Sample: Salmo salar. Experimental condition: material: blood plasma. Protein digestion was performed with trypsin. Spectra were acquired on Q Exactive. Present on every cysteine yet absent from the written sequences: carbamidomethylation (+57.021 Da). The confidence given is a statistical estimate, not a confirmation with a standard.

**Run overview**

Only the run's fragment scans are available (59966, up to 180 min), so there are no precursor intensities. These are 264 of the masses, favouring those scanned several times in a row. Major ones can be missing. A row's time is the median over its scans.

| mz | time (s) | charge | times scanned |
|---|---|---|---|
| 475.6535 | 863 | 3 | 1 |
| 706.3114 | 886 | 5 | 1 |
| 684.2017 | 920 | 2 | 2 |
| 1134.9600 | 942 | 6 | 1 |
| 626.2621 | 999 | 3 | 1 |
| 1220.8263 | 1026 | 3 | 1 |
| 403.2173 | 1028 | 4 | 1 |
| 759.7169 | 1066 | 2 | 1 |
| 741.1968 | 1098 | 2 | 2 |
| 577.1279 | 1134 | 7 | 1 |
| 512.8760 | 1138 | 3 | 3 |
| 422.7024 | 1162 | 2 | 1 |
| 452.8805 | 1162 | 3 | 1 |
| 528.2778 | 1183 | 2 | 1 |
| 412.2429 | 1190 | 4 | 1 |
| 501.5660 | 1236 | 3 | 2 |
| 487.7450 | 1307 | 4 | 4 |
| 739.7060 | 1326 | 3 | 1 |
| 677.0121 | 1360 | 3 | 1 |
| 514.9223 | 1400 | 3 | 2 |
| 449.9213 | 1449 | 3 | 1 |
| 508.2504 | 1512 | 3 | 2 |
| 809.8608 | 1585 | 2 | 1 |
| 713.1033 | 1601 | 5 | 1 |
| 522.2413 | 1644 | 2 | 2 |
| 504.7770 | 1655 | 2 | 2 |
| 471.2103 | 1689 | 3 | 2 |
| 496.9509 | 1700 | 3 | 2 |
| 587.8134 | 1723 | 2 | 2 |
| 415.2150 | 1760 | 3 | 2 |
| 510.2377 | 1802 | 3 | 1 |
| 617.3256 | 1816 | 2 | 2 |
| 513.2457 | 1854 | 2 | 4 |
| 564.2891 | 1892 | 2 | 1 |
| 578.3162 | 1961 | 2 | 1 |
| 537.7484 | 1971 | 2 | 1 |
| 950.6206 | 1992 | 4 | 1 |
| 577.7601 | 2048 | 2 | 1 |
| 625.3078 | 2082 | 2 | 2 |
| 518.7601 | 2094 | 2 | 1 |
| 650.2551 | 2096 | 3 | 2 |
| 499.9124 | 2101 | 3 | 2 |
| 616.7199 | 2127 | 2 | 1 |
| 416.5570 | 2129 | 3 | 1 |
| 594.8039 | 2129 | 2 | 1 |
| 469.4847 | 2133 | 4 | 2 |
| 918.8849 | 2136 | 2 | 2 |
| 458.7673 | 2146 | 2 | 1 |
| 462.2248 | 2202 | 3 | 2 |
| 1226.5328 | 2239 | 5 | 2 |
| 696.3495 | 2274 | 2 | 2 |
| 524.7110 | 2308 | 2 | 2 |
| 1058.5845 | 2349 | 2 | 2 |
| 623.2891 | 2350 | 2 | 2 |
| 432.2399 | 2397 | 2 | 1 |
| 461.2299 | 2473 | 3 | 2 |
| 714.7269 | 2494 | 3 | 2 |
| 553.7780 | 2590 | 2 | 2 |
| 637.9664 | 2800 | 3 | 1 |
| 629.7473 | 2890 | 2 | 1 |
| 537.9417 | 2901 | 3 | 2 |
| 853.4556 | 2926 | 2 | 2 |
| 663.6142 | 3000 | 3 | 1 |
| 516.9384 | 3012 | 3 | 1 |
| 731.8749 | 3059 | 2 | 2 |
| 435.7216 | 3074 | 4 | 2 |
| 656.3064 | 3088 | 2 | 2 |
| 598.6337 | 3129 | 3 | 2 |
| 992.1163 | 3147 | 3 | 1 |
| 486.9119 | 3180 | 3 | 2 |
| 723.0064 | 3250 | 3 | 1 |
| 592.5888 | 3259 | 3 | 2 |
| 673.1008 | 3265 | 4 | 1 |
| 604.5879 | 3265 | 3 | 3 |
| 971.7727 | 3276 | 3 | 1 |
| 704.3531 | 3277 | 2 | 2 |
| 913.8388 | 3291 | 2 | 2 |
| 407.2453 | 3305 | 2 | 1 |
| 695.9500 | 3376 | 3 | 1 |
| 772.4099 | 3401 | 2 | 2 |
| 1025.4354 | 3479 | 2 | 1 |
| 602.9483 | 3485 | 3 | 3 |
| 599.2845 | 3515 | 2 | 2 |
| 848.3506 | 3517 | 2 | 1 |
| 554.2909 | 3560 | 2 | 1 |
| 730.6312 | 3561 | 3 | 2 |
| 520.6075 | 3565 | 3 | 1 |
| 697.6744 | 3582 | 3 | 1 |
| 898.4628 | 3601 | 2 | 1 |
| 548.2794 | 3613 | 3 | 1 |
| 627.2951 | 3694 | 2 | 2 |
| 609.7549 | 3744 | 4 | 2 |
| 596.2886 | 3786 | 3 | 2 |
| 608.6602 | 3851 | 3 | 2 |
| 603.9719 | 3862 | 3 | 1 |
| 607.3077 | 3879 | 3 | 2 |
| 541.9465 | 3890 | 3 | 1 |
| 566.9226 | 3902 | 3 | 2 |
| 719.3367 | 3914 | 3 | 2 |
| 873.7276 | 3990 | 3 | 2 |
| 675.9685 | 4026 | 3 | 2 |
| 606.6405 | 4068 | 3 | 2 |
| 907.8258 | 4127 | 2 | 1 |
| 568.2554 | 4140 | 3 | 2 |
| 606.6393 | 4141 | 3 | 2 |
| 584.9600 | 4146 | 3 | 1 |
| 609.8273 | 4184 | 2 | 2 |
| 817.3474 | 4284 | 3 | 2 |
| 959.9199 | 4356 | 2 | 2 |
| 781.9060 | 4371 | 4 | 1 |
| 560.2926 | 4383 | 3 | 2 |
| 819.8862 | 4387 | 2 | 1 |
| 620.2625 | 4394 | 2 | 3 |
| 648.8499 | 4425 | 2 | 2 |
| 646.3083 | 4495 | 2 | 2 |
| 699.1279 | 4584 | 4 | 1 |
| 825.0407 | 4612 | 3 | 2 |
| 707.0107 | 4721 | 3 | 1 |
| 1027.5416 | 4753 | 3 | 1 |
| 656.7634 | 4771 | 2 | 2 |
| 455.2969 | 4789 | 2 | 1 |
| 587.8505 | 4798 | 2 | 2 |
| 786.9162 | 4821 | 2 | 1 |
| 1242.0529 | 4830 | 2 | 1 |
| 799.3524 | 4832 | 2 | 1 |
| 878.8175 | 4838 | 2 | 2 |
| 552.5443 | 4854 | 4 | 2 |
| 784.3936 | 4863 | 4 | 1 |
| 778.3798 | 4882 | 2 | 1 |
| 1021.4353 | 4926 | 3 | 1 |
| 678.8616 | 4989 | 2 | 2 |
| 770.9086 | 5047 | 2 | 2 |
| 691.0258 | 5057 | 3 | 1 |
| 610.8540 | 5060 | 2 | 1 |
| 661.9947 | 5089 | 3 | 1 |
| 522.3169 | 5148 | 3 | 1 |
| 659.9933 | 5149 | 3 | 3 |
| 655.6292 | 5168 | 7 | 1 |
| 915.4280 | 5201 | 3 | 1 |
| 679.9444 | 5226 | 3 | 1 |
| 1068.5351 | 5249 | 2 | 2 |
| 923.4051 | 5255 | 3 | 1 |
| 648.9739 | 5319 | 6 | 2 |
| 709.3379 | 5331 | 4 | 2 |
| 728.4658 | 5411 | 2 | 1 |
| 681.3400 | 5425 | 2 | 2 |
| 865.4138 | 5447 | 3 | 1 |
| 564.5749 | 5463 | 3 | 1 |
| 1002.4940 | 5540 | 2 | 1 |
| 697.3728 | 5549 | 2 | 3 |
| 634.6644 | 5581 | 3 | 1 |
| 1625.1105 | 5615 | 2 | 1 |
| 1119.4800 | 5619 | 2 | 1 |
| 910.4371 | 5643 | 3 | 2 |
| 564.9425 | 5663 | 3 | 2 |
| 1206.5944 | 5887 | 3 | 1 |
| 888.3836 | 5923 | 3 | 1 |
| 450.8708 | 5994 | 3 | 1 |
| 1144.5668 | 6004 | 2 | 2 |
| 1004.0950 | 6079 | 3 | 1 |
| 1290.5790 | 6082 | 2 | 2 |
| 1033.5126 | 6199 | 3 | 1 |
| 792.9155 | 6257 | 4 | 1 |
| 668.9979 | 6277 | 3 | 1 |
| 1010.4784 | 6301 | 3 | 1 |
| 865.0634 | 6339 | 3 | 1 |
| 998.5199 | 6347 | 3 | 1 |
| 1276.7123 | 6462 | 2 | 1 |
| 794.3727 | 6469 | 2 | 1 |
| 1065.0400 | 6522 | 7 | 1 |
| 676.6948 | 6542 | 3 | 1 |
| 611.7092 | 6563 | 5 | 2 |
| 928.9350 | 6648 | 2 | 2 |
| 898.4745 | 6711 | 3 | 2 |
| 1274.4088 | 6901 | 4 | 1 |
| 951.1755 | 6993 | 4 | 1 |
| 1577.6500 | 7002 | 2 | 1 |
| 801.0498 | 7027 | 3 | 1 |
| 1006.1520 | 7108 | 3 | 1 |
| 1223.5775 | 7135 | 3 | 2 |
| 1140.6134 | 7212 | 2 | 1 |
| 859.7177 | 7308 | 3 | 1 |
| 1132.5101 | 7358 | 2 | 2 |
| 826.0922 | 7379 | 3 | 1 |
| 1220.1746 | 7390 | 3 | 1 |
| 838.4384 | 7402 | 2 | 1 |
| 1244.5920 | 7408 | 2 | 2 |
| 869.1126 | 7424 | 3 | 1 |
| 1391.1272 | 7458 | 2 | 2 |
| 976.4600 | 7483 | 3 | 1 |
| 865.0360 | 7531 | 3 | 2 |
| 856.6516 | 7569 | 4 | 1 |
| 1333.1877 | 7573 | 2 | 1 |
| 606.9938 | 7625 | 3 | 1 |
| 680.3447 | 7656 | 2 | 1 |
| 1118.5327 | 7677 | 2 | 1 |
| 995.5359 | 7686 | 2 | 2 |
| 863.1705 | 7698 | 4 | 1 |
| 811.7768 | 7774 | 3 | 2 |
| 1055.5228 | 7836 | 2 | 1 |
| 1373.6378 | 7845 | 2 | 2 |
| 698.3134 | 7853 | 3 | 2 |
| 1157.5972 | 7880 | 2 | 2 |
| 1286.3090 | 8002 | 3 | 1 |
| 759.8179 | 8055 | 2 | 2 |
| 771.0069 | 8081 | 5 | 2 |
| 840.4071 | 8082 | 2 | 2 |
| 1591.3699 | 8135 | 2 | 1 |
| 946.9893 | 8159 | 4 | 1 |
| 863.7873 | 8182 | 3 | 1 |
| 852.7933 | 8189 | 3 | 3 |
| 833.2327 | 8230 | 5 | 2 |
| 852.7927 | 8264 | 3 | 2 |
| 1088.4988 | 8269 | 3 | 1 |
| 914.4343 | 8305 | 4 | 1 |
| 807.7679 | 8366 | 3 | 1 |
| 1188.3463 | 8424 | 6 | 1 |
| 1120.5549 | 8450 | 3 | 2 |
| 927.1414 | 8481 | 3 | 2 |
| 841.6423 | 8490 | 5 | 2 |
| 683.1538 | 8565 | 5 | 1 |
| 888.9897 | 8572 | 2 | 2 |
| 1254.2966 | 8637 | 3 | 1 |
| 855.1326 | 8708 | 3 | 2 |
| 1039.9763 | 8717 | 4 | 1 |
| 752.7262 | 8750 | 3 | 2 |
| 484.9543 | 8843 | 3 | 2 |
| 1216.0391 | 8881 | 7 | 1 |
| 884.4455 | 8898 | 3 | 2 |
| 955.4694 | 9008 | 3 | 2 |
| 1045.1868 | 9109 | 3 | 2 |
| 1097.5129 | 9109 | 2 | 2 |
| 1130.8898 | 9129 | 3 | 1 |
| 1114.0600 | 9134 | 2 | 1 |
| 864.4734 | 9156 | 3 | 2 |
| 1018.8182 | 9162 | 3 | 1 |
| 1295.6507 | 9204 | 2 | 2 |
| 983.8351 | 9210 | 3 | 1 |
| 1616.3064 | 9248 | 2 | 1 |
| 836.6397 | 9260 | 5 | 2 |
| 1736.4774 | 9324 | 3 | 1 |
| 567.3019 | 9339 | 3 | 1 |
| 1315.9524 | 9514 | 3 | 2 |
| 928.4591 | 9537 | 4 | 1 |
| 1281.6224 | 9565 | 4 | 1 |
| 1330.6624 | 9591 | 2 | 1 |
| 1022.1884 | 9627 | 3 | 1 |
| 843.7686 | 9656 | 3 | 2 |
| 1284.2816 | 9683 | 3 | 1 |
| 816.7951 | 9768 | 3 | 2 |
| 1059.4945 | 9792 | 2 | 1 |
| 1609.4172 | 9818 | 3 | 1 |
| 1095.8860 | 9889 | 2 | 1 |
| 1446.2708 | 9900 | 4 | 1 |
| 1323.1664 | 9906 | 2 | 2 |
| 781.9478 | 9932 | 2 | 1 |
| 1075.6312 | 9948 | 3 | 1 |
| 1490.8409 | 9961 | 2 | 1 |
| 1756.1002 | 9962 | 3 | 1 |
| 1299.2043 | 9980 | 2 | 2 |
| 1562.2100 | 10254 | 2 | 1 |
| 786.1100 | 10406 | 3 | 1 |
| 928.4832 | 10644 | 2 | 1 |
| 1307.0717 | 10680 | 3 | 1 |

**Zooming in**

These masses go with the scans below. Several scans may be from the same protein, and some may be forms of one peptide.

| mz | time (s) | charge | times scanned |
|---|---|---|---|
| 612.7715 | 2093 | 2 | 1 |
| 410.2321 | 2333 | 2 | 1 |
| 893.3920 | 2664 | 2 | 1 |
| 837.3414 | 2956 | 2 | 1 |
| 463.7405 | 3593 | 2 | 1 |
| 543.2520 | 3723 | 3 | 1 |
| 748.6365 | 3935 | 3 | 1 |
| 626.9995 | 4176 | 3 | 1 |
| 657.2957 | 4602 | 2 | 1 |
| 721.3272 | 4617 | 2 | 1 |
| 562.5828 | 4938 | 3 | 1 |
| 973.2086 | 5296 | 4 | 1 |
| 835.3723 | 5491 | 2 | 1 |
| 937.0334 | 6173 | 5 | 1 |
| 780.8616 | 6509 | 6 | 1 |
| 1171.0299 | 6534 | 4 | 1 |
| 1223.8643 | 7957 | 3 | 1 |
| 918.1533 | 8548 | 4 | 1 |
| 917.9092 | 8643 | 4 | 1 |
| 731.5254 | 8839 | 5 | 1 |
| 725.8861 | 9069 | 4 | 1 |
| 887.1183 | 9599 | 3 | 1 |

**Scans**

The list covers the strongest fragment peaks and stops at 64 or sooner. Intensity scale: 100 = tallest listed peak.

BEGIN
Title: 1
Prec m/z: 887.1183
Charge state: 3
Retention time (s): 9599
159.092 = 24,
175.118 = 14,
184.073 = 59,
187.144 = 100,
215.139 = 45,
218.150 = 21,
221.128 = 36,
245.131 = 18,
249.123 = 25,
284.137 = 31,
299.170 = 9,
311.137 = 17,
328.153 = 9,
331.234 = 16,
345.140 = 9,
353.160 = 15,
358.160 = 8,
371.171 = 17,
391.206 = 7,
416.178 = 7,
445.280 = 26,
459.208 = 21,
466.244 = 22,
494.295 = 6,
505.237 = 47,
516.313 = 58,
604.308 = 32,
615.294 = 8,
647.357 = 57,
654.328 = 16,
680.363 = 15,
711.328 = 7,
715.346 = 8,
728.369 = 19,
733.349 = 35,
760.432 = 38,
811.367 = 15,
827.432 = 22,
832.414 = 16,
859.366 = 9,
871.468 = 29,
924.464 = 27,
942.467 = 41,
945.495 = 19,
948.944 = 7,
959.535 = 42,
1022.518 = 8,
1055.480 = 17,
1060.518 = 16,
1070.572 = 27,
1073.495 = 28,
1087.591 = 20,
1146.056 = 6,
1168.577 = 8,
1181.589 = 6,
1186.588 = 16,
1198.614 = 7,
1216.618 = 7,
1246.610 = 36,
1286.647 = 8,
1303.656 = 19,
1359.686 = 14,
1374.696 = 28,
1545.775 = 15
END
Plausible peptides:
- TLEDPWSIMLVASEQAQLMANLAK (0.99)
Source protein: Catechol O-methyltransferase domain-containing protein 1-like (LOC106577229, A0A1S3N5N5)
Explained peaks:
159.092,Imm-W
187.144,a2+
215.139,b2+
218.150,y2+
245.131,int IM
284.137,int PW
299.170,int ANL
331.234,y3+
345.140,int SEQ
353.160,int PWS-H2O
358.160,int LED
371.171,int PWS
416.178,int ASEQ
445.280,y4+
459.208,b4+
516.313,y5+
615.294,int PWSIM
647.357,y6+
760.432,y7+
811.367,b7-H2O+
871.468,y8-NH3+
924.464,b8-H2O+
942.467,b8+
959.535,y9+
1055.480,b9-H2O+
1070.572,y10-NH3+
1073.495,b9+
1087.591,y10+
1168.577,b10-H2O+
1186.588,b10+
1198.614,y11-H2O+
1216.618,y11+
1286.647,y12-NH3+
1303.656,y12+
1374.696,y13+

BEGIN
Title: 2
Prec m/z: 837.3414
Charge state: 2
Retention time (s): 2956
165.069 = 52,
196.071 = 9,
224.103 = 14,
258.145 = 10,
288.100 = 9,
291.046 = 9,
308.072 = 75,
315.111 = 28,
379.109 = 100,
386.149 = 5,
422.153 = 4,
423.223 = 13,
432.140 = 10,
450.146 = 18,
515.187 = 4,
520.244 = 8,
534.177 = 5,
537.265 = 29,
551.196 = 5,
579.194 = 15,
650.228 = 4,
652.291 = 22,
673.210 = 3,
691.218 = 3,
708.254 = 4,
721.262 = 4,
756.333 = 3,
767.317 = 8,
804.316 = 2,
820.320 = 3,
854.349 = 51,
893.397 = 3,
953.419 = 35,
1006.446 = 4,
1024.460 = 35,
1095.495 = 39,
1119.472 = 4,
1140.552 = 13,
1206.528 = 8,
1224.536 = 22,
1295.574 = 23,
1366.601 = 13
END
Plausible peptides:
- M(+15.99)CAAEAAVSDDNFEK (0.99)
Source protein: Albumin 2 (alb2, Q03156)
Explained peaks:
258.145,y2-H2O+
308.072,b2+
315.111,b3-CH4SO+
379.109,b3+
386.149,b4-CH4SO+
422.153,a4+
423.223,y3+
432.140,b4-H2O+
450.146,b4+
515.187,b5-CH4SO+
520.244,y4-NH3+
537.265,y4+
551.196,a5+
579.194,b5+
650.228,b6+
652.291,y5+
721.262,b7+
756.333,b8-CH4SO+
767.317,y6+
854.349,y7+
953.419,y8+
1006.446,y9-H2O+
1024.460,y9+
1095.495,y10+
1206.528,y11-H2O+
1224.536,y11+
1295.574,y12+
1366.601,y13+

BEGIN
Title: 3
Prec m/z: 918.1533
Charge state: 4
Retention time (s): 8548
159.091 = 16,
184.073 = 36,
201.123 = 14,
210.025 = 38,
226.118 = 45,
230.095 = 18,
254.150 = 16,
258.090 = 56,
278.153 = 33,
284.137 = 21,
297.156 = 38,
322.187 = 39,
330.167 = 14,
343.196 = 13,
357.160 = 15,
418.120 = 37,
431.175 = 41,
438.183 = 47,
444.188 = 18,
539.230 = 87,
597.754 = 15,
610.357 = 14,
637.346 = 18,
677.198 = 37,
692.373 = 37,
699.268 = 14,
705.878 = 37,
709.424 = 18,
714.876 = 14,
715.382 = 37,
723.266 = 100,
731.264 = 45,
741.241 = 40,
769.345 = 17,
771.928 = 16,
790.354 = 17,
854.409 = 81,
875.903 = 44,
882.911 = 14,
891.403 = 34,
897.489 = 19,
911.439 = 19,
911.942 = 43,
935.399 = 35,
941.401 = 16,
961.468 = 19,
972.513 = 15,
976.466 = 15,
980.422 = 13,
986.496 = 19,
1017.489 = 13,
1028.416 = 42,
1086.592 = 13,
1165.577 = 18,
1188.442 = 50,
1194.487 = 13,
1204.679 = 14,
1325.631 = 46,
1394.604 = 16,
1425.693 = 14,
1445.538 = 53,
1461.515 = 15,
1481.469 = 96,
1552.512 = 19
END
Plausible peptides:
- MPQASFQEM(+15.99)AGMVDKIVATVAPCCSGDMVTCMK isolated at M+3 (0.55)
- M(+15.99)PQASFQEMAGMVDKIVATVAPCCSGDMVTCMK isolated at M+3 (0.30)
The peaks do not settle the modification site.
Source protein: Albumin 2 (alb2, Q03156), if the peptide is right
Explained peaks under the best match:
278.153,y2+
297.156,int PQA
343.196,int VDK
357.160,b3+
418.120,int PCC
438.183,y3+
539.230,y4+
677.198,int PCCSGD
723.266,y12++
769.345,y6+
790.354,b7+
935.399,y17-NH3++
941.401,y8+
1017.489,b19-H2O++
1028.416,y9+
1188.442,y10+
1194.487,b11+
1445.538,y12+

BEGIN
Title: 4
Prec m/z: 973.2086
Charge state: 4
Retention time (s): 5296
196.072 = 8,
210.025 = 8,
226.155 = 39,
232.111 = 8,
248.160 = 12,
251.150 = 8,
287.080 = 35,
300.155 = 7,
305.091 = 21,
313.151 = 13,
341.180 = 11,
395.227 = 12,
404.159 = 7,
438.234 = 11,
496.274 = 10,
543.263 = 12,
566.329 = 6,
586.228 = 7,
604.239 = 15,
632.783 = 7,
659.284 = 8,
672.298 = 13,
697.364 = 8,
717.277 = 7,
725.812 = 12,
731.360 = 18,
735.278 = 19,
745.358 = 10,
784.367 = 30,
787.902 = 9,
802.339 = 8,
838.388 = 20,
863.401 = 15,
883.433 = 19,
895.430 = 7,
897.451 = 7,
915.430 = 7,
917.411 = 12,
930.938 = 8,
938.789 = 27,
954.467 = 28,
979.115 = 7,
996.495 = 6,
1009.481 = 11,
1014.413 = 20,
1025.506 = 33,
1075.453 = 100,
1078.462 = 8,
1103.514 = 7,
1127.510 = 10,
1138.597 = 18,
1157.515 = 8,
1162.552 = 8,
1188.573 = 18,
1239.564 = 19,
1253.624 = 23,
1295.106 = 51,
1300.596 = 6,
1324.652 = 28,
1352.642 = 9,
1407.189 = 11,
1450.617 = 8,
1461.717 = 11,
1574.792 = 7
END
Plausible peptides:
- GSCVEAMKPDPKPDGLSEH(+15.99)YDVHADIAAVCQTFTK (0.50)
- GSCVEAMKPDPKP(+15.99)DGLSEHYDVHADIAAVCQTFTK (0.25)
- GSCVEAMKPDP(+15.99)KPDGLSEHYDVHADIAAVCQTFTK (0.05)
- GSCVEAM(+15.99)KPDPKPDGLSEHYDVHADIAAVCQTFTK (0.05)
The peaks do not settle the modification site.
Source protein: Albumin 2 (alb2, Q03156)
Explained peaks under the best match:
226.155,int KP
248.160,y2+
287.080,b3-H2O+
300.155,int VEA
305.091,b3+
341.180,int KPD
395.227,y3+
404.159,b4+
438.234,int KPDP
496.274,y4+
586.228,b6-H2O+
604.239,b6+
731.360,y13++
735.278,b7+
784.367,y6+
883.433,y7+
954.467,y8+
1025.506,y9+
1075.453,b10+
1138.597,y10+
1253.624,y11+
1300.596,b12+
1324.652,y12+
1461.717,y13+

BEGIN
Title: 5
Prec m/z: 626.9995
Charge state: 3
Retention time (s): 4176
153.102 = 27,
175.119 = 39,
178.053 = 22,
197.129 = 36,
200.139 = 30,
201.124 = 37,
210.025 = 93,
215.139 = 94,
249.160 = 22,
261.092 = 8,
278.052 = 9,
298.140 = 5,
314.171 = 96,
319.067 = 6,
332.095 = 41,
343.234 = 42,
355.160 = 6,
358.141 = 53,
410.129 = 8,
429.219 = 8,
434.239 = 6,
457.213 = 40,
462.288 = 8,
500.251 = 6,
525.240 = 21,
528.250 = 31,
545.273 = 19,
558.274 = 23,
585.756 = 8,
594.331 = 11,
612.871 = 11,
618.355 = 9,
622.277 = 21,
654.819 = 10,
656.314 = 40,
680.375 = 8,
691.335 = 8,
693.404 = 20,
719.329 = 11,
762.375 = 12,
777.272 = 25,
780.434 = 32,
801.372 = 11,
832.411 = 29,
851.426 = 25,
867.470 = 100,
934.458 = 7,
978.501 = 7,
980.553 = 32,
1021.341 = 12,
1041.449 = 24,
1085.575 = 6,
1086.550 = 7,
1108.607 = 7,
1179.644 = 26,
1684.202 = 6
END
Plausible peptides:
- EIPMEVAQISSVNHPVK isolated at M+1 (0.99)
Source protein: Plexin domain-containing protein 2 isoform X1 (LOC106578707, A0A1S3NDV5)
Explained peaks:
215.139,a2+
343.234,y3+
358.141,int PME
434.239,y8++
457.213,int PMEV
528.250,int PMEVA
594.331,y5+
693.404,y6+
780.434,y7+
867.470,y8+
980.553,y9+
1108.607,y10+
1179.644,y11+

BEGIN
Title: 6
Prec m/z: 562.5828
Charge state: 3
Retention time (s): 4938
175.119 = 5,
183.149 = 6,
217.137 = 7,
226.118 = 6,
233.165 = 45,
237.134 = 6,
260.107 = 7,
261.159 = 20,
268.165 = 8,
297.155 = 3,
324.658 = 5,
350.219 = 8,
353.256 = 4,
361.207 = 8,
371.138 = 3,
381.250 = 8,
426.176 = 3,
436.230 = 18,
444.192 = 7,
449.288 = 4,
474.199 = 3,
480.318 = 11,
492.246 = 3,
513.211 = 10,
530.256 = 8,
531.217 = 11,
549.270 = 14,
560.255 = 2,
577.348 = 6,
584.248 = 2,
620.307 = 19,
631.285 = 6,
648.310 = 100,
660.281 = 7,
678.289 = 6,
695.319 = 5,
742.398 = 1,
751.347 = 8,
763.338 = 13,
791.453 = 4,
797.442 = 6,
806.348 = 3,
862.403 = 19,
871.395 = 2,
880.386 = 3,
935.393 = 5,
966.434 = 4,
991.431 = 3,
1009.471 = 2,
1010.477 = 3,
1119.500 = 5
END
Plausible peptides:
- M(+15.99)PQASFQEMAGMVDK (0.99)
Source protein: Albumin 2 (alb2, Q03156)
Explained peaks:
260.107,int MAG
297.155,int PQA
361.207,y3+
426.176,b4-H2O+
444.192,b4+
492.246,y4+
513.211,b5-H2O+
531.217,b5+
549.270,y5+
620.307,y6+
660.281,b6-H2O+
678.289,b6+
751.347,y7+
806.348,b7+
871.395,b8-CH4SO+
880.386,y8+
935.393,b8+
991.431,y9-NH3+

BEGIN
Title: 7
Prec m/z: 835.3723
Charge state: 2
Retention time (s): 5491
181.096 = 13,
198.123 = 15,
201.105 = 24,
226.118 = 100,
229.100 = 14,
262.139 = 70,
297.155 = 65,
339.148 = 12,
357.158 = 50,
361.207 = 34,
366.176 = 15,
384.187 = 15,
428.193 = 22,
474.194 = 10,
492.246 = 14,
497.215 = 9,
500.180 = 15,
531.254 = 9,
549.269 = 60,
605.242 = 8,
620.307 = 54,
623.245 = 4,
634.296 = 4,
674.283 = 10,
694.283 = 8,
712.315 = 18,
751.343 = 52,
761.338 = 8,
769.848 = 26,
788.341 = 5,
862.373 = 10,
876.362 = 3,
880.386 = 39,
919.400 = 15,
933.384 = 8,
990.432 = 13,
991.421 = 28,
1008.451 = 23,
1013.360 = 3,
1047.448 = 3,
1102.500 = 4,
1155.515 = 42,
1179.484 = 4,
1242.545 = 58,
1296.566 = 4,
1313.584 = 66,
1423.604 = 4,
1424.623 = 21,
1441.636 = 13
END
Compared with scan 6, this peptide measures about 16.00 Da lighter. Shared peaks include scan 6's y3+, y4+, y5+, y6+, y7+ and y8+. Moved by the same mass: scan 6's b4+ to 428.193, b8+ to 919.400.
Plausible peptides:
- MPQASFQEMAGMVDK (0.99)
Source protein: Albumin 2 (alb2, Q03156)
Explained peaks:
198.123,int PQ-CO
201.105,a2+
226.118,int PQ
229.100,b2+
262.139,y2+
297.155,int PQA
339.148,b3-H2O+
357.158,b3+
361.207,y3+
384.187,int PQAS
428.193,b4+
492.246,y4+
497.215,b5-H2O+
531.254,y5-H2O+
549.269,y5+
620.307,y6+
712.315,y13-H2O++
751.343,y7+
761.338,y14-NH3++
769.848,y14++
862.373,y8-H2O+
880.386,y8+
919.400,b8+
990.432,y9-H2O+
991.421,y9-NH3+
1008.451,y9+
1155.515,y10+
1242.545,y11+
1296.566,y12-NH3+
1313.584,y12+
1424.623,y13-NH3+
1441.636,y13+

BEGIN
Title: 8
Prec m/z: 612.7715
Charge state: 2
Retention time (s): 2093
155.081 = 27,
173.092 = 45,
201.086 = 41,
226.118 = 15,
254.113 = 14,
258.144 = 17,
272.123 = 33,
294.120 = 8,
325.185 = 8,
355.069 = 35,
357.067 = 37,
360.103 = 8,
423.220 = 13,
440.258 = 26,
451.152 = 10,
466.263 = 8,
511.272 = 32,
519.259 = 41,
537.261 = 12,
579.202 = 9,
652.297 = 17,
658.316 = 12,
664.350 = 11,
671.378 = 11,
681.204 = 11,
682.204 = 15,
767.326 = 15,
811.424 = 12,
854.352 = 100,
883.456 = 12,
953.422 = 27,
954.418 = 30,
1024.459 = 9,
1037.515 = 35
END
Against scan 2, the neutral mass is about 449.14 Da lighter. Recurring here: scan 2's y3+, y4+, y5+, y6+, y7+, y8+ and y9+. Moved by the same mass: that scan's b6+ to 201.086 (b2+ here), b7+ to 272.123 (b3+ here).
Plausible peptides:
- EAAVSDDNFEK (0.99)
Source protein: Albumin 2 (alb2, Q03156)
Explained peaks:
173.092,a2+
201.086,b2+
254.113,b3-H2O+
258.144,y2-H2O+
272.123,b3+
423.220,y3+
519.259,y4-H2O+
537.261,y4+
652.297,y5+
767.326,y6+
854.352,y7+
953.422,y8+
954.418,y8+ 13C
1024.459,y9+

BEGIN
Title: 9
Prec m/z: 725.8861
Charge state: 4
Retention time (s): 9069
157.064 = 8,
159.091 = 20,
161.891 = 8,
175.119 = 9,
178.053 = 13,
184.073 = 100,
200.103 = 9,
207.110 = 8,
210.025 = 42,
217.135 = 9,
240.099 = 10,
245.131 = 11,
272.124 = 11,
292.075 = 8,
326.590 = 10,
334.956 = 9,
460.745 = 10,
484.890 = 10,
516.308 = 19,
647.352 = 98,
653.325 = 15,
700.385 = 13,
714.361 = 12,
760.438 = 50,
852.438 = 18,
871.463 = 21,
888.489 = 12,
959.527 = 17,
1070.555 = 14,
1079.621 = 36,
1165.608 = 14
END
Compared with scan 1, the neutral mass is about 241.18 Da heavier. Recurring here: that scan's y5+, y6+, y7+ and y9+. Shifted by that mass: scan 1's b4+ to 700.385 (b6+ here).
Plausible peptides:
- LKTLEDPWSIMLVASEQAQLMANLAK (0.90)
Source protein: Catechol O-methyltransferase domain-containing protein 1-like (LOC106577229, A0A1S3N5N5)
Explained peaks:
159.091,Imm-W
200.103,int QA
217.135,int IM-CO
245.131,int IM
516.308,y5+
647.352,y6+
700.385,b6+
760.438,y7+
871.463,y8-NH3+
888.489,y8+
959.527,y9+
1070.555,b9+
1165.608,b10-H2O+

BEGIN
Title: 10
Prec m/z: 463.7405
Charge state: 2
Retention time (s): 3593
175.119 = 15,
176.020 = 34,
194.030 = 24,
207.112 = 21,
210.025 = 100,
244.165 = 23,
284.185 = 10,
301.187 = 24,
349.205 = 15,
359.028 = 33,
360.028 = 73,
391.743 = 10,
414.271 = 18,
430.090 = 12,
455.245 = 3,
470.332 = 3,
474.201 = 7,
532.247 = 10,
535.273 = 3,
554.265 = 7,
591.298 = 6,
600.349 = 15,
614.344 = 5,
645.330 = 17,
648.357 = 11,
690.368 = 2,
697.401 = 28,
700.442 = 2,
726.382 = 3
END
Plausible peptides:
- DNPWLGPK (0.99)
Source protein: Insulin-like growth factor-binding protein 2-A (LOC123723654, A0ABM3D4X9)
Explained peaks:
244.165,y2+
301.187,y3+
349.205,y6++
414.271,y4+
600.349,y5+
697.401,y6+

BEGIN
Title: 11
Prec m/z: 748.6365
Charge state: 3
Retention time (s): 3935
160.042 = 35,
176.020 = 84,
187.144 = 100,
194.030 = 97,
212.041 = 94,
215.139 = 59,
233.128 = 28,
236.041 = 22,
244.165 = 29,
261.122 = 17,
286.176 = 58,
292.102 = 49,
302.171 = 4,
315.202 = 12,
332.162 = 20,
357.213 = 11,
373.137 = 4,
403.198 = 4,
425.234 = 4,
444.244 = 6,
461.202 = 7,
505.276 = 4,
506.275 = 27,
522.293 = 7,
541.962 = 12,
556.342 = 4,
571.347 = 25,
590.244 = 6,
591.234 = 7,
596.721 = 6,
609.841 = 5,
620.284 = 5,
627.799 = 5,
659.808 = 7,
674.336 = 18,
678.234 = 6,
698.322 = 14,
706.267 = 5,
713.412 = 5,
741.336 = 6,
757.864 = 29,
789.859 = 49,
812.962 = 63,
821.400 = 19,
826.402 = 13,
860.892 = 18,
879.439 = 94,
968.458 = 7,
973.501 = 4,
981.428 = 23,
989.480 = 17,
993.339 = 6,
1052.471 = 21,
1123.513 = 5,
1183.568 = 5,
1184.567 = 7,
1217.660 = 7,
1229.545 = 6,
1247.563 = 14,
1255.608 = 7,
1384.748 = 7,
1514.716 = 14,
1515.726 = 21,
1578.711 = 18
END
Plausible peptides:
- (+43.01)-DKCCAAEDQAACFTEEAPK (0.20)
- DK(+43.01)CCAAEDQAACFTEEAPK (0.05)
The peaks do not settle the modification site.
Source protein: Albumin 2 (alb2, Q03156), if the peptide is right
Explained peaks under the best match:
244.165,y2+
315.202,y3+
444.244,y4+
596.721,b10++
674.336,y6+
678.234,b5+
821.400,y7+
981.428,y8+
993.339,b8+
1052.471,y9+
1123.513,y10+

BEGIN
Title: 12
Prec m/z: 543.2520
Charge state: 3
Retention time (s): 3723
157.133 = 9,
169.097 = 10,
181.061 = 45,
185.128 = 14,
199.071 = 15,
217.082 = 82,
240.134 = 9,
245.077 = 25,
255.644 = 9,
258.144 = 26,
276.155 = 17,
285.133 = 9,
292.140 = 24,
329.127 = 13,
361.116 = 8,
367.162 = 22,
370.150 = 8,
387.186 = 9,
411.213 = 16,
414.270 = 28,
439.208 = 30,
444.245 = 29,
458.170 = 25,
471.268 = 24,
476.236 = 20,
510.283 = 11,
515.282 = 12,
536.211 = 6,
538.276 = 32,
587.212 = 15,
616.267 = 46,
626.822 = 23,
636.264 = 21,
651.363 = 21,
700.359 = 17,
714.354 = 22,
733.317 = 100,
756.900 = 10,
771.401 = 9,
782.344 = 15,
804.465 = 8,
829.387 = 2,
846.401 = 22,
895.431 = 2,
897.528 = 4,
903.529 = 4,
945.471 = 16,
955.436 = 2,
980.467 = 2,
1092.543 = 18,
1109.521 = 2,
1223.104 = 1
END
Plausible peptides:
- DEPGHFVLPCAEEK (0.99)
Source protein: Albumin 2 (alb2, Q03156)
Explained peaks:
217.082,a2+
245.077,b2+
258.144,y2-H2O+
276.155,y2+
285.133,int HF
292.140,int PGH
329.127,int PCA
361.116,int CAE
367.162,y6++
387.186,y3-H2O+
439.208,int PGHF
458.170,int PCAE
476.236,y4+
536.211,b5+
538.276,int PGHFV
587.212,int PCAEE
636.264,y5+
651.363,int PGHFVL
733.317,y6+
782.344,b7+
846.401,y7+
895.431,b8+
945.471,y8+
1092.543,y9+

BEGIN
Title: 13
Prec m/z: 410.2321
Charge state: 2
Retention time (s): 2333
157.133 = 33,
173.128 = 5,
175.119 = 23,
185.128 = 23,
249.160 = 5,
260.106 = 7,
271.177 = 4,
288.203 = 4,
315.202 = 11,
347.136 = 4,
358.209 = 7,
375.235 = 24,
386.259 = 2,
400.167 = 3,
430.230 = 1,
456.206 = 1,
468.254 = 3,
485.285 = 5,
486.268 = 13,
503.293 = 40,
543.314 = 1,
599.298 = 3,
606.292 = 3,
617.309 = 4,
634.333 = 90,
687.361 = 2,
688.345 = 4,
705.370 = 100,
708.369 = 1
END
Plausible peptides:
- ALMQSLR isolated at M+1 (0.70)
- LAMQSLR isolated at M+1 (0.30)
The order of two neighbouring residues is in doubt.
Source protein: UDP-glucuronosyltransferase (UD2A2, B5X180), if the peptide is right
Explained peaks under the best match:
157.133,a2+
175.119,y1+
185.128,b2+
260.106,int MQ
271.177,y2-NH3+
288.203,y2+
347.136,int MQS
358.209,y3-NH3+
375.235,y3+
485.285,y4-H2O+
486.268,y4-NH3+
503.293,y4+
617.309,y5-NH3+
634.333,y5+

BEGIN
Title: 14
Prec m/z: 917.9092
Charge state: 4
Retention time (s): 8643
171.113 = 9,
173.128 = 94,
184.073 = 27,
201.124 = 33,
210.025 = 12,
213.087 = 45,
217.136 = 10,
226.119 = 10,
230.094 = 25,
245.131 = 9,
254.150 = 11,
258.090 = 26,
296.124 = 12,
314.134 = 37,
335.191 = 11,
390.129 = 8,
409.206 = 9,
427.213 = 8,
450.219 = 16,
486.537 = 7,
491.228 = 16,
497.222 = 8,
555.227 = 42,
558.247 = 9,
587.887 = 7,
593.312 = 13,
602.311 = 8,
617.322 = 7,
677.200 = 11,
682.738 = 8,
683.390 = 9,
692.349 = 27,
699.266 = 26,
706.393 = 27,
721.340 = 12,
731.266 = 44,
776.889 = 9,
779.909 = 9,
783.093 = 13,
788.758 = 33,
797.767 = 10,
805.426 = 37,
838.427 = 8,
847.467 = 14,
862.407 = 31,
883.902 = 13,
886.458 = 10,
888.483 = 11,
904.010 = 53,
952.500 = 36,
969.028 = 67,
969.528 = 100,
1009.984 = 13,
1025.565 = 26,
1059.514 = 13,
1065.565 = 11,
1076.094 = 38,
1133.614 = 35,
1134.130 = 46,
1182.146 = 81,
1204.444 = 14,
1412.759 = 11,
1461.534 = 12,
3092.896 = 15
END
Plausible peptides:
- MPQASFQEMAGMVDKIVATVAPCCSGDMVTCM(+15.99)K isolated at M+2 (0.60)
Source protein: Albumin 2 (alb2, Q03156), if the peptide is right
Explained peaks:
491.228,y4-CH4SO+
497.222,b5-H2O+
555.227,y4+
682.738,y11++
699.266,y12-CH4SO++
721.340,y6-CH4SO+
731.266,y12++
1009.984,b19-NH3++
1059.514,b20-NH3++
1204.444,y10+
1461.534,y12+

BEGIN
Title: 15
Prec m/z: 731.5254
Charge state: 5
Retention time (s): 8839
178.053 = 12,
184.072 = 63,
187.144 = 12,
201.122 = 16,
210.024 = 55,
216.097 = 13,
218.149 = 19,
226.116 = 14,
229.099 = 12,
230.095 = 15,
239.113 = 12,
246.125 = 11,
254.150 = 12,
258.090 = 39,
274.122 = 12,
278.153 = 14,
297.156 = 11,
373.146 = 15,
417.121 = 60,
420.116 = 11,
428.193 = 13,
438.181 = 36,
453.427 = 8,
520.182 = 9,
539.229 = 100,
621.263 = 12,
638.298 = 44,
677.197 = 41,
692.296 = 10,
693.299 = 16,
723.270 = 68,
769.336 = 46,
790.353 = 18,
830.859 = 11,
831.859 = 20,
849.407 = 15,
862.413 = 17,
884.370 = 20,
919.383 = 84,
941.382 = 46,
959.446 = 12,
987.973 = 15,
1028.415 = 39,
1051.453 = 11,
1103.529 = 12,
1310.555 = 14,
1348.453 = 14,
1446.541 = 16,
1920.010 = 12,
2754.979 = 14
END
Plausible peptides:
- MPQASFQEMAGMVDKIVATVAPCCSGDMVTCMK isolated at M+3 (0.90)
Source protein: Albumin 2 (alb2, Q03156)
Explained peaks:
201.122,int TV
226.116,int PQ
229.099,b2+
230.095,int PC-CO
258.090,int PC
278.153,y2+
297.156,int PQA
420.116,int CSGD
428.193,b4+
438.181,y3+
539.229,y4+
621.263,y5-NH3+
638.298,y5+
677.197,int PCCSGD
723.270,y12++
769.336,y6+
790.353,b7+
884.370,y7+
919.383,b8+
941.382,y8+
959.446,b18-NH3++
1028.415,y9+
1103.529,b21++
1348.453,y11+

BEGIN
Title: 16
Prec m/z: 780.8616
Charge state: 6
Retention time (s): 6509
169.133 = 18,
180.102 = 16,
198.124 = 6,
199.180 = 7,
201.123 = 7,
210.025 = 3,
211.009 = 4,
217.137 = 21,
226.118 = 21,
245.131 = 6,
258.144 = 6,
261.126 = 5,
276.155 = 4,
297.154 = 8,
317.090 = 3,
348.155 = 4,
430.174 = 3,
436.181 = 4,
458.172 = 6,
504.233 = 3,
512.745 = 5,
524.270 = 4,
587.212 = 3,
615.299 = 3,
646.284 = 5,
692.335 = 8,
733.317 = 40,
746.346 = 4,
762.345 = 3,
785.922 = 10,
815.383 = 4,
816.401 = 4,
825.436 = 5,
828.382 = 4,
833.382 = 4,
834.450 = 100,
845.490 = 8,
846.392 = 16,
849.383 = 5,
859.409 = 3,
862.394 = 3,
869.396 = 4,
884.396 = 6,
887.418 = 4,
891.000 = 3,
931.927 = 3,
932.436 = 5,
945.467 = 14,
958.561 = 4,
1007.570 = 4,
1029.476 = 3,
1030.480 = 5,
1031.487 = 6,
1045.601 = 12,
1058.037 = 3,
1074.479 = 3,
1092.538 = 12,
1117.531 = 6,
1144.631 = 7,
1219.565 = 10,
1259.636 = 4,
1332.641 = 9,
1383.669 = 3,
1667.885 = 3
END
Plausible peptides:
- IMPQASFDQLHM(+15.99)VSETVHDVLHACCKDEPGHFVLPCAEEK isolated at M+2 (0.30)
- IM(+15.99)PQASFDQLHMVSETVHDVLHACCKDEPGHFVLPCAEEK isolated at M+2 (0.20)
The peaks do not settle the modification site.
Source protein: Albumin 2 (alb2, Q03156), if the peptide is right
Explained peaks under the best match:
217.137,a2+
245.131,b2+
258.144,y2-H2O+
276.155,y2+
297.154,int PQA
458.172,int PCAE
587.212,int PCAEE
615.299,y10++
646.284,int PQASFD
692.335,y12++
733.317,y6+
828.382,y7-H2O+
846.392,y7+
945.467,y8+
1092.538,y9+
1383.669,y12+

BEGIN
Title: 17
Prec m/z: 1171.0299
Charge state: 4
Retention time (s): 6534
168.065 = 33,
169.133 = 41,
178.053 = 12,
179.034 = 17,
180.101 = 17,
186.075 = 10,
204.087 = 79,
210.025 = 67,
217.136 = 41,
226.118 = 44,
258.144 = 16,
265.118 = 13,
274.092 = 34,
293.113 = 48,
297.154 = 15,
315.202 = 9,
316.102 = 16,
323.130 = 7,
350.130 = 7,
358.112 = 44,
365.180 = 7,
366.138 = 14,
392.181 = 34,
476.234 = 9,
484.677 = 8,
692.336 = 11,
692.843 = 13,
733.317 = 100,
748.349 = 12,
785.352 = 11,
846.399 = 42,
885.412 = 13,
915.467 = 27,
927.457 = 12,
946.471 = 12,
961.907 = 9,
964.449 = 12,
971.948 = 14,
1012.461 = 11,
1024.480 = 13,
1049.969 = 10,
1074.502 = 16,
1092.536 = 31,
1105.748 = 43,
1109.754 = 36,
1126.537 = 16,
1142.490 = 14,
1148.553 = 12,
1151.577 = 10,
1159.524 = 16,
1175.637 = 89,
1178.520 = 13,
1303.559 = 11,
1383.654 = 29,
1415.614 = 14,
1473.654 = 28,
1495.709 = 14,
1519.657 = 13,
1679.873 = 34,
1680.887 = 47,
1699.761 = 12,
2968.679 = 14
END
Plausible peptides:
- IMPQASFDQLHM(+15.99)VSETVHDVLHACCKDEPGHFVLPCAEEK isolated at M+3 (0.20)
- IM(+15.99)PQASFDQLHMVSETVHDVLHACCKDEPGHFVLPCAEEK isolated at M+3 (0.15)
- IM(+15.99)PQASFDQ(+0.98)LHMVSETVHDVLHACCKDEPGHFVLPCAEEK isolated at M+2 (0.10)
- IM(+15.99)PQ(+0.98)ASFDQLHMVSETVHDVLHACCKDEPGHFVLPCAEEK isolated at M+2 (0.10)
Source protein: Albumin 2 (alb2, Q03156), if the peptide is right
Explained peaks under the best match:
217.136,a2+
258.144,y2-H2O+
297.154,int PQA
476.234,y4+
692.336,y12++
692.843,y12++ 13C
733.317,y6+
748.349,y13-NH3++
846.399,y7+
927.457,y8-H2O+
1092.536,y9+
1142.490,y19++
1383.654,y12+

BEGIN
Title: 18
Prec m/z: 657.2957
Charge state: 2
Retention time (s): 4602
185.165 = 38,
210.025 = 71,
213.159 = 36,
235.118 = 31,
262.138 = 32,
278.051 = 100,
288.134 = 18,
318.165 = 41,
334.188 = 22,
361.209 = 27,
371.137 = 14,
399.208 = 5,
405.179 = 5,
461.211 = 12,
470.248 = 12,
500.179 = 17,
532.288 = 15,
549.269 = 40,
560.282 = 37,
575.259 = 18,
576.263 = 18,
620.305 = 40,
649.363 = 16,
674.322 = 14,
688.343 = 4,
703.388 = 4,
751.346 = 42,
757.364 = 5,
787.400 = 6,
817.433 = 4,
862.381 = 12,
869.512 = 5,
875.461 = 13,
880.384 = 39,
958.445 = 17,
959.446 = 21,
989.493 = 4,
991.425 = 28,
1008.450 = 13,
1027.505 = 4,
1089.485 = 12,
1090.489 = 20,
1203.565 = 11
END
Against scan 7, the neutral mass is about 356.15 Da lighter. Shared peaks include that scan's y2+, y3+, y5+, y6+, y7+, y8+ and y9+.
Plausible peptides:
- ASFQEMAGMVDK (0.99)
Source protein: Albumin 2 (alb2, Q03156)
Explained peaks:
262.138,y2+
288.134,b3-H2O+
361.209,y3+
549.269,y5+
620.305,y6+
751.346,y7+
862.381,y8-H2O+
880.384,y8+
991.425,y9-NH3+
1008.450,y9+

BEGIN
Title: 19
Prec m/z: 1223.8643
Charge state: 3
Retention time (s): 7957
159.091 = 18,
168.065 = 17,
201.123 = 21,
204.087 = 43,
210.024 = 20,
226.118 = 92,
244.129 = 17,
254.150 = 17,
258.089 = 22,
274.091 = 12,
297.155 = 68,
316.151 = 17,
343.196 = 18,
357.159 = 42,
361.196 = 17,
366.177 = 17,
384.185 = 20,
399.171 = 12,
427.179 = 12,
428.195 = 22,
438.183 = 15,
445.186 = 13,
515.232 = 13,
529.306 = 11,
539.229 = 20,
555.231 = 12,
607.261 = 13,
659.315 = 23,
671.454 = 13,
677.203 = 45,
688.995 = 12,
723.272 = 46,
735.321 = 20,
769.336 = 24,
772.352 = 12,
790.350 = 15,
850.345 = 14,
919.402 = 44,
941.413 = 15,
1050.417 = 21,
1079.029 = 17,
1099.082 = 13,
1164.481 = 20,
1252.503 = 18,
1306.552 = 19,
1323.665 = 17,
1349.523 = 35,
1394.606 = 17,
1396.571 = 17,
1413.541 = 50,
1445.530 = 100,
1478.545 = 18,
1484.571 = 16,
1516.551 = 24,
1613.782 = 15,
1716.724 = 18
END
Plausible peptides:
- MPQASFQEMAGM(+15.99)VDKIVATVAPCCSGDMVTCMK isolated at M+3 (0.75)
- MPQASFQEM(+15.99)AGMVDKIVATVAPCCSGDMVTCMK isolated at M+3 (0.15)
The peaks do not settle the modification site.
Source protein: Albumin 2 (alb2, Q03156)
Explained peaks under the best match:
297.155,int PQA
343.196,int VDK
357.159,b3+
384.185,int PQAS
428.195,b4+
438.183,y3+
515.232,b5+
539.229,y4+
659.315,int PQASFQ
677.203,int PCCSGD
723.272,y12++
769.336,y6+
772.352,b7-H2O+
790.350,b7+
850.345,y15-NH3++
919.402,b8+
1050.417,b9+
1445.530,y12+
1516.551,y13+

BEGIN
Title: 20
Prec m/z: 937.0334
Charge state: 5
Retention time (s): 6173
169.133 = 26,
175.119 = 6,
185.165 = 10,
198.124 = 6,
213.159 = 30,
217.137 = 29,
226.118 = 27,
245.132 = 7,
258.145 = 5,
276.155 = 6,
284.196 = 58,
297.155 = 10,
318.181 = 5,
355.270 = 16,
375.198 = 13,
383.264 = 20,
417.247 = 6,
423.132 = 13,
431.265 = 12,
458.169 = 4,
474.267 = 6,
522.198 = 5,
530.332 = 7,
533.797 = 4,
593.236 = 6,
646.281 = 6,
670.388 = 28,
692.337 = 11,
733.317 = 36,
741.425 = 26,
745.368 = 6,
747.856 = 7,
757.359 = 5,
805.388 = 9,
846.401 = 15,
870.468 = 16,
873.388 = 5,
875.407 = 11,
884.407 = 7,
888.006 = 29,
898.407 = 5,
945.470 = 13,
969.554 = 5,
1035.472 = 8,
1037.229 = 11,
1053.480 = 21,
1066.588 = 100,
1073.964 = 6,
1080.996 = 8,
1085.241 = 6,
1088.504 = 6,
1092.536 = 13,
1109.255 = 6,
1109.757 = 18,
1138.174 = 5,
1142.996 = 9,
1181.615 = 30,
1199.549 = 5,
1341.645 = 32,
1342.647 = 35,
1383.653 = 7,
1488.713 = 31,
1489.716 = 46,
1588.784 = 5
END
Plausible peptides:
- IMPQASFDQLHM(+15.99)VSETVHDVLHACCKDEPGHFVLPCAEEK isolated at M+3 (0.45)
Source protein: Albumin 2 (alb2, Q03156), if the peptide is right
Explained peaks:
217.137,a2+
245.132,b2+
258.145,y2-H2O+
276.155,y2+
692.337,y12++
733.317,y6+
747.856,y13-H2O++
757.359,b7-H2O+
846.401,y7+
873.388,b8-NH3+
945.470,y8+
1073.964,y18++
1088.504,y28+++
1092.536,y9+
1383.653,y12+

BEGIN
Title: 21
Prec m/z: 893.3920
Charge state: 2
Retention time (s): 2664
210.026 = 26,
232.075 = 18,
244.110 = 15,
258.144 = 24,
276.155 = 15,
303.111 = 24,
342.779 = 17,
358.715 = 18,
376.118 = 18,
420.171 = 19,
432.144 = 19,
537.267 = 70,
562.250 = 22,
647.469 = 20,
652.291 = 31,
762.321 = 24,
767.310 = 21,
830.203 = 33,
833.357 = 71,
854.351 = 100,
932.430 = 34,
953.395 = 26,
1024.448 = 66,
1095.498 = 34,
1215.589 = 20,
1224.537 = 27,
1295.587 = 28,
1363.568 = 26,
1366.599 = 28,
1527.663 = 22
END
Relative to scan 8, this peptide measures about 561.24 Da heavier. The peaks in common include that scan's y4+, y5+, y6+, y7+ and y9+. Moved by the same mass: that scan's b2+ to 762.321 (b7+ here), b3+ to 833.357 (b8+ here).
Plausible peptides:
- KMCAAEAAVSDDNFEK (0.99)
Source protein: Albumin 2 (alb2, Q03156)
Explained peaks:
232.075,int CA
258.144,y2-H2O+
276.155,y2+
303.111,int CAA
420.171,b3+
537.267,y4+
562.250,b5+
652.291,y5+
762.321,b7+
767.310,y6+
833.357,b8+
854.351,y7+
932.430,b9+
1024.448,y9+
1095.498,y10+
1224.537,y11+
1295.587,y12+
1363.568,b13+
1366.599,y13+

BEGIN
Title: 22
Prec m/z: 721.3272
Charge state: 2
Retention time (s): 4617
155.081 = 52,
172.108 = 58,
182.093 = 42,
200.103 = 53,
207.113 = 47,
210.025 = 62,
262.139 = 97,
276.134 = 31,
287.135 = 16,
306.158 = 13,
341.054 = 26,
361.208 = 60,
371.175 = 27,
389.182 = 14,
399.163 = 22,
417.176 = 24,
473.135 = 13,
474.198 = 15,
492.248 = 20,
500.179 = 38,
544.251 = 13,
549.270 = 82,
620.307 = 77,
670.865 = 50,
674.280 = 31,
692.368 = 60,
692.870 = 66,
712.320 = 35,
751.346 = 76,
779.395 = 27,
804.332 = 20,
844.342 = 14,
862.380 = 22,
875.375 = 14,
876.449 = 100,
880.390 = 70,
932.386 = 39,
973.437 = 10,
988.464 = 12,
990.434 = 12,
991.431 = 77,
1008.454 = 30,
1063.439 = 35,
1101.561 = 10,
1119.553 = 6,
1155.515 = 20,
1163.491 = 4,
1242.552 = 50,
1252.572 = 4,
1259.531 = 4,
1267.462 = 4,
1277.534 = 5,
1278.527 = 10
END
Compared with scan 18, this peptide measures about 128.06 Da heavier. The peaks in common include scan 18's y2+, y3+, y5+, y6+, y7+, y8+ and y9+.
Plausible peptides:
- QASFQEMAGMVDK (0.99)
Source protein: Albumin 2 (alb2, Q03156)
Explained peaks:
172.108,a2+
182.093,b2-H2O+
200.103,b2+
262.139,y2+
276.134,int FQ
287.135,b3+
361.208,y3+
417.176,b4-NH3+
492.248,y4+
544.251,b5-H2O+
549.270,y5+
620.307,y6+
674.280,b6-NH3+
712.320,parent-H2O++
751.346,y7+
804.332,b7-H2O+
862.380,y8-H2O+
875.375,b8-H2O+
880.390,y8+
932.386,b9-H2O+
990.434,y9-H2O+
1008.454,y9+
1063.439,b10-H2O+
1155.515,y10+
1163.491,b11-NH3+
1242.552,y11+
1277.534,b12-H2O+

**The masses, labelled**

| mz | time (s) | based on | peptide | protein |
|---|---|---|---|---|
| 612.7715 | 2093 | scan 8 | EAAVSDDNFEK | alb2 |
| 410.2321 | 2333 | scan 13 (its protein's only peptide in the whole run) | ALMQSLR isolated at M+1 (uncertain) | UD2A2, if the peptide is right (rests on one peptide) |
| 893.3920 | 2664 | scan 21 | KMCAAEAAVSDDNFEK | alb2 |
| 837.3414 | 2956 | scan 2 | M(+15.99)CAAEAAVSDDNFEK | alb2 |
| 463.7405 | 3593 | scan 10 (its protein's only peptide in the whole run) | DNPWLGPK | Insulin-like growth factor-binding protein 2-A (A0ABM3D4X9) (rests on one peptide) |
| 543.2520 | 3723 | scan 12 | DEPGHFVLPCAEEK | alb2 |
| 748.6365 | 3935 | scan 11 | (+43.01)-DKCCAAEDQAACFTEEAPK (only a guess) | alb2, if the peptide is right |
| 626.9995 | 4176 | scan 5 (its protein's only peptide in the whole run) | EIPMEVAQISSVNHPVK isolated at M+1 | Plexin domain-containing protein 2 isoform X1 (A0A1S3NDV5) (rests on one peptide) |
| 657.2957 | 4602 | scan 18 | ASFQEMAGMVDK | alb2 |
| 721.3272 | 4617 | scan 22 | QASFQEMAGMVDK | alb2 |
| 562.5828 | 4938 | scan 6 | M(+15.99)PQASFQEMAGMVDK | alb2 |
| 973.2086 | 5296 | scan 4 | GSCVEAMKPDPKPDGLSEH(+15.99)YDVHADIAAVCQTFTK (site uncertain) | alb2 |
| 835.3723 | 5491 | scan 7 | MPQASFQEMAGMVDK | alb2 |
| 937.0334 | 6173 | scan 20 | IMPQASFDQLHM(+15.99)VSETVHDVLHACCKDEPGHFVLPCAEEK isolated at M+3 (only a guess) | alb2, if the peptide is right |
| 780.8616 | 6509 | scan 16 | IMPQASFDQLHM(+15.99)VSETVHDVLHACCKDEPGHFVLPCAEEK isolated at M+2 (only a guess) | alb2, if the peptide is right |
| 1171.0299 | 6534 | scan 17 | IMPQASFDQLHM(+15.99)VSETVHDVLHACCKDEPGHFVLPCAEEK isolated at M+3 (only a guess) | alb2, if the peptide is right |
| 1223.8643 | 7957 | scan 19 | MPQASFQEMAGM(+15.99)VDKIVATVAPCCSGDMVTCMK isolated at M+3 (site uncertain) | alb2 |
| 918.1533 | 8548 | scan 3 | MPQASFQEM(+15.99)AGMVDKIVATVAPCCSGDMVTCMK isolated at M+3 (uncertain) | alb2, if the peptide is right |
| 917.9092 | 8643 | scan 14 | MPQASFQEMAGMVDKIVATVAPCCSGDMVTCM(+15.99)K isolated at M+2 (uncertain) | alb2, if the peptide is right |
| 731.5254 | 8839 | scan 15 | MPQASFQEMAGMVDKIVATVAPCCSGDMVTCMK isolated at M+3 | alb2 |
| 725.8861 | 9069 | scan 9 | LKTLEDPWSIMLVASEQAQLMANLAK | Catechol O-methyltransferase domain-containing protein 1-like (A0A1S3N5N5) |
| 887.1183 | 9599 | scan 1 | TLEDPWSIMLVASEQAQLMANLAK | Catechol O-methyltransferase domain-containing protein 1-like (A0A1S3N5N5) |

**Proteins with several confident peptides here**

- Scans 1 and 9: 2 peptides of Catechol O-methyltransferase domain-containing protein 1-like (LOC106577229, A0A1S3N5N5). These scans cover residues 59-84 of its 247 residues.
- Scans 2, 4, 6, 7, 8, 12, 15, 18, 19, 21 and 22: 9 peptides of Albumin 2 (alb2, Q03156). These scans cover residues 241-273, 307-341, 412-427 and 462-475 of its 608 residues. Scans 3, 11, 14, 16, 17 and 20 may belong here too.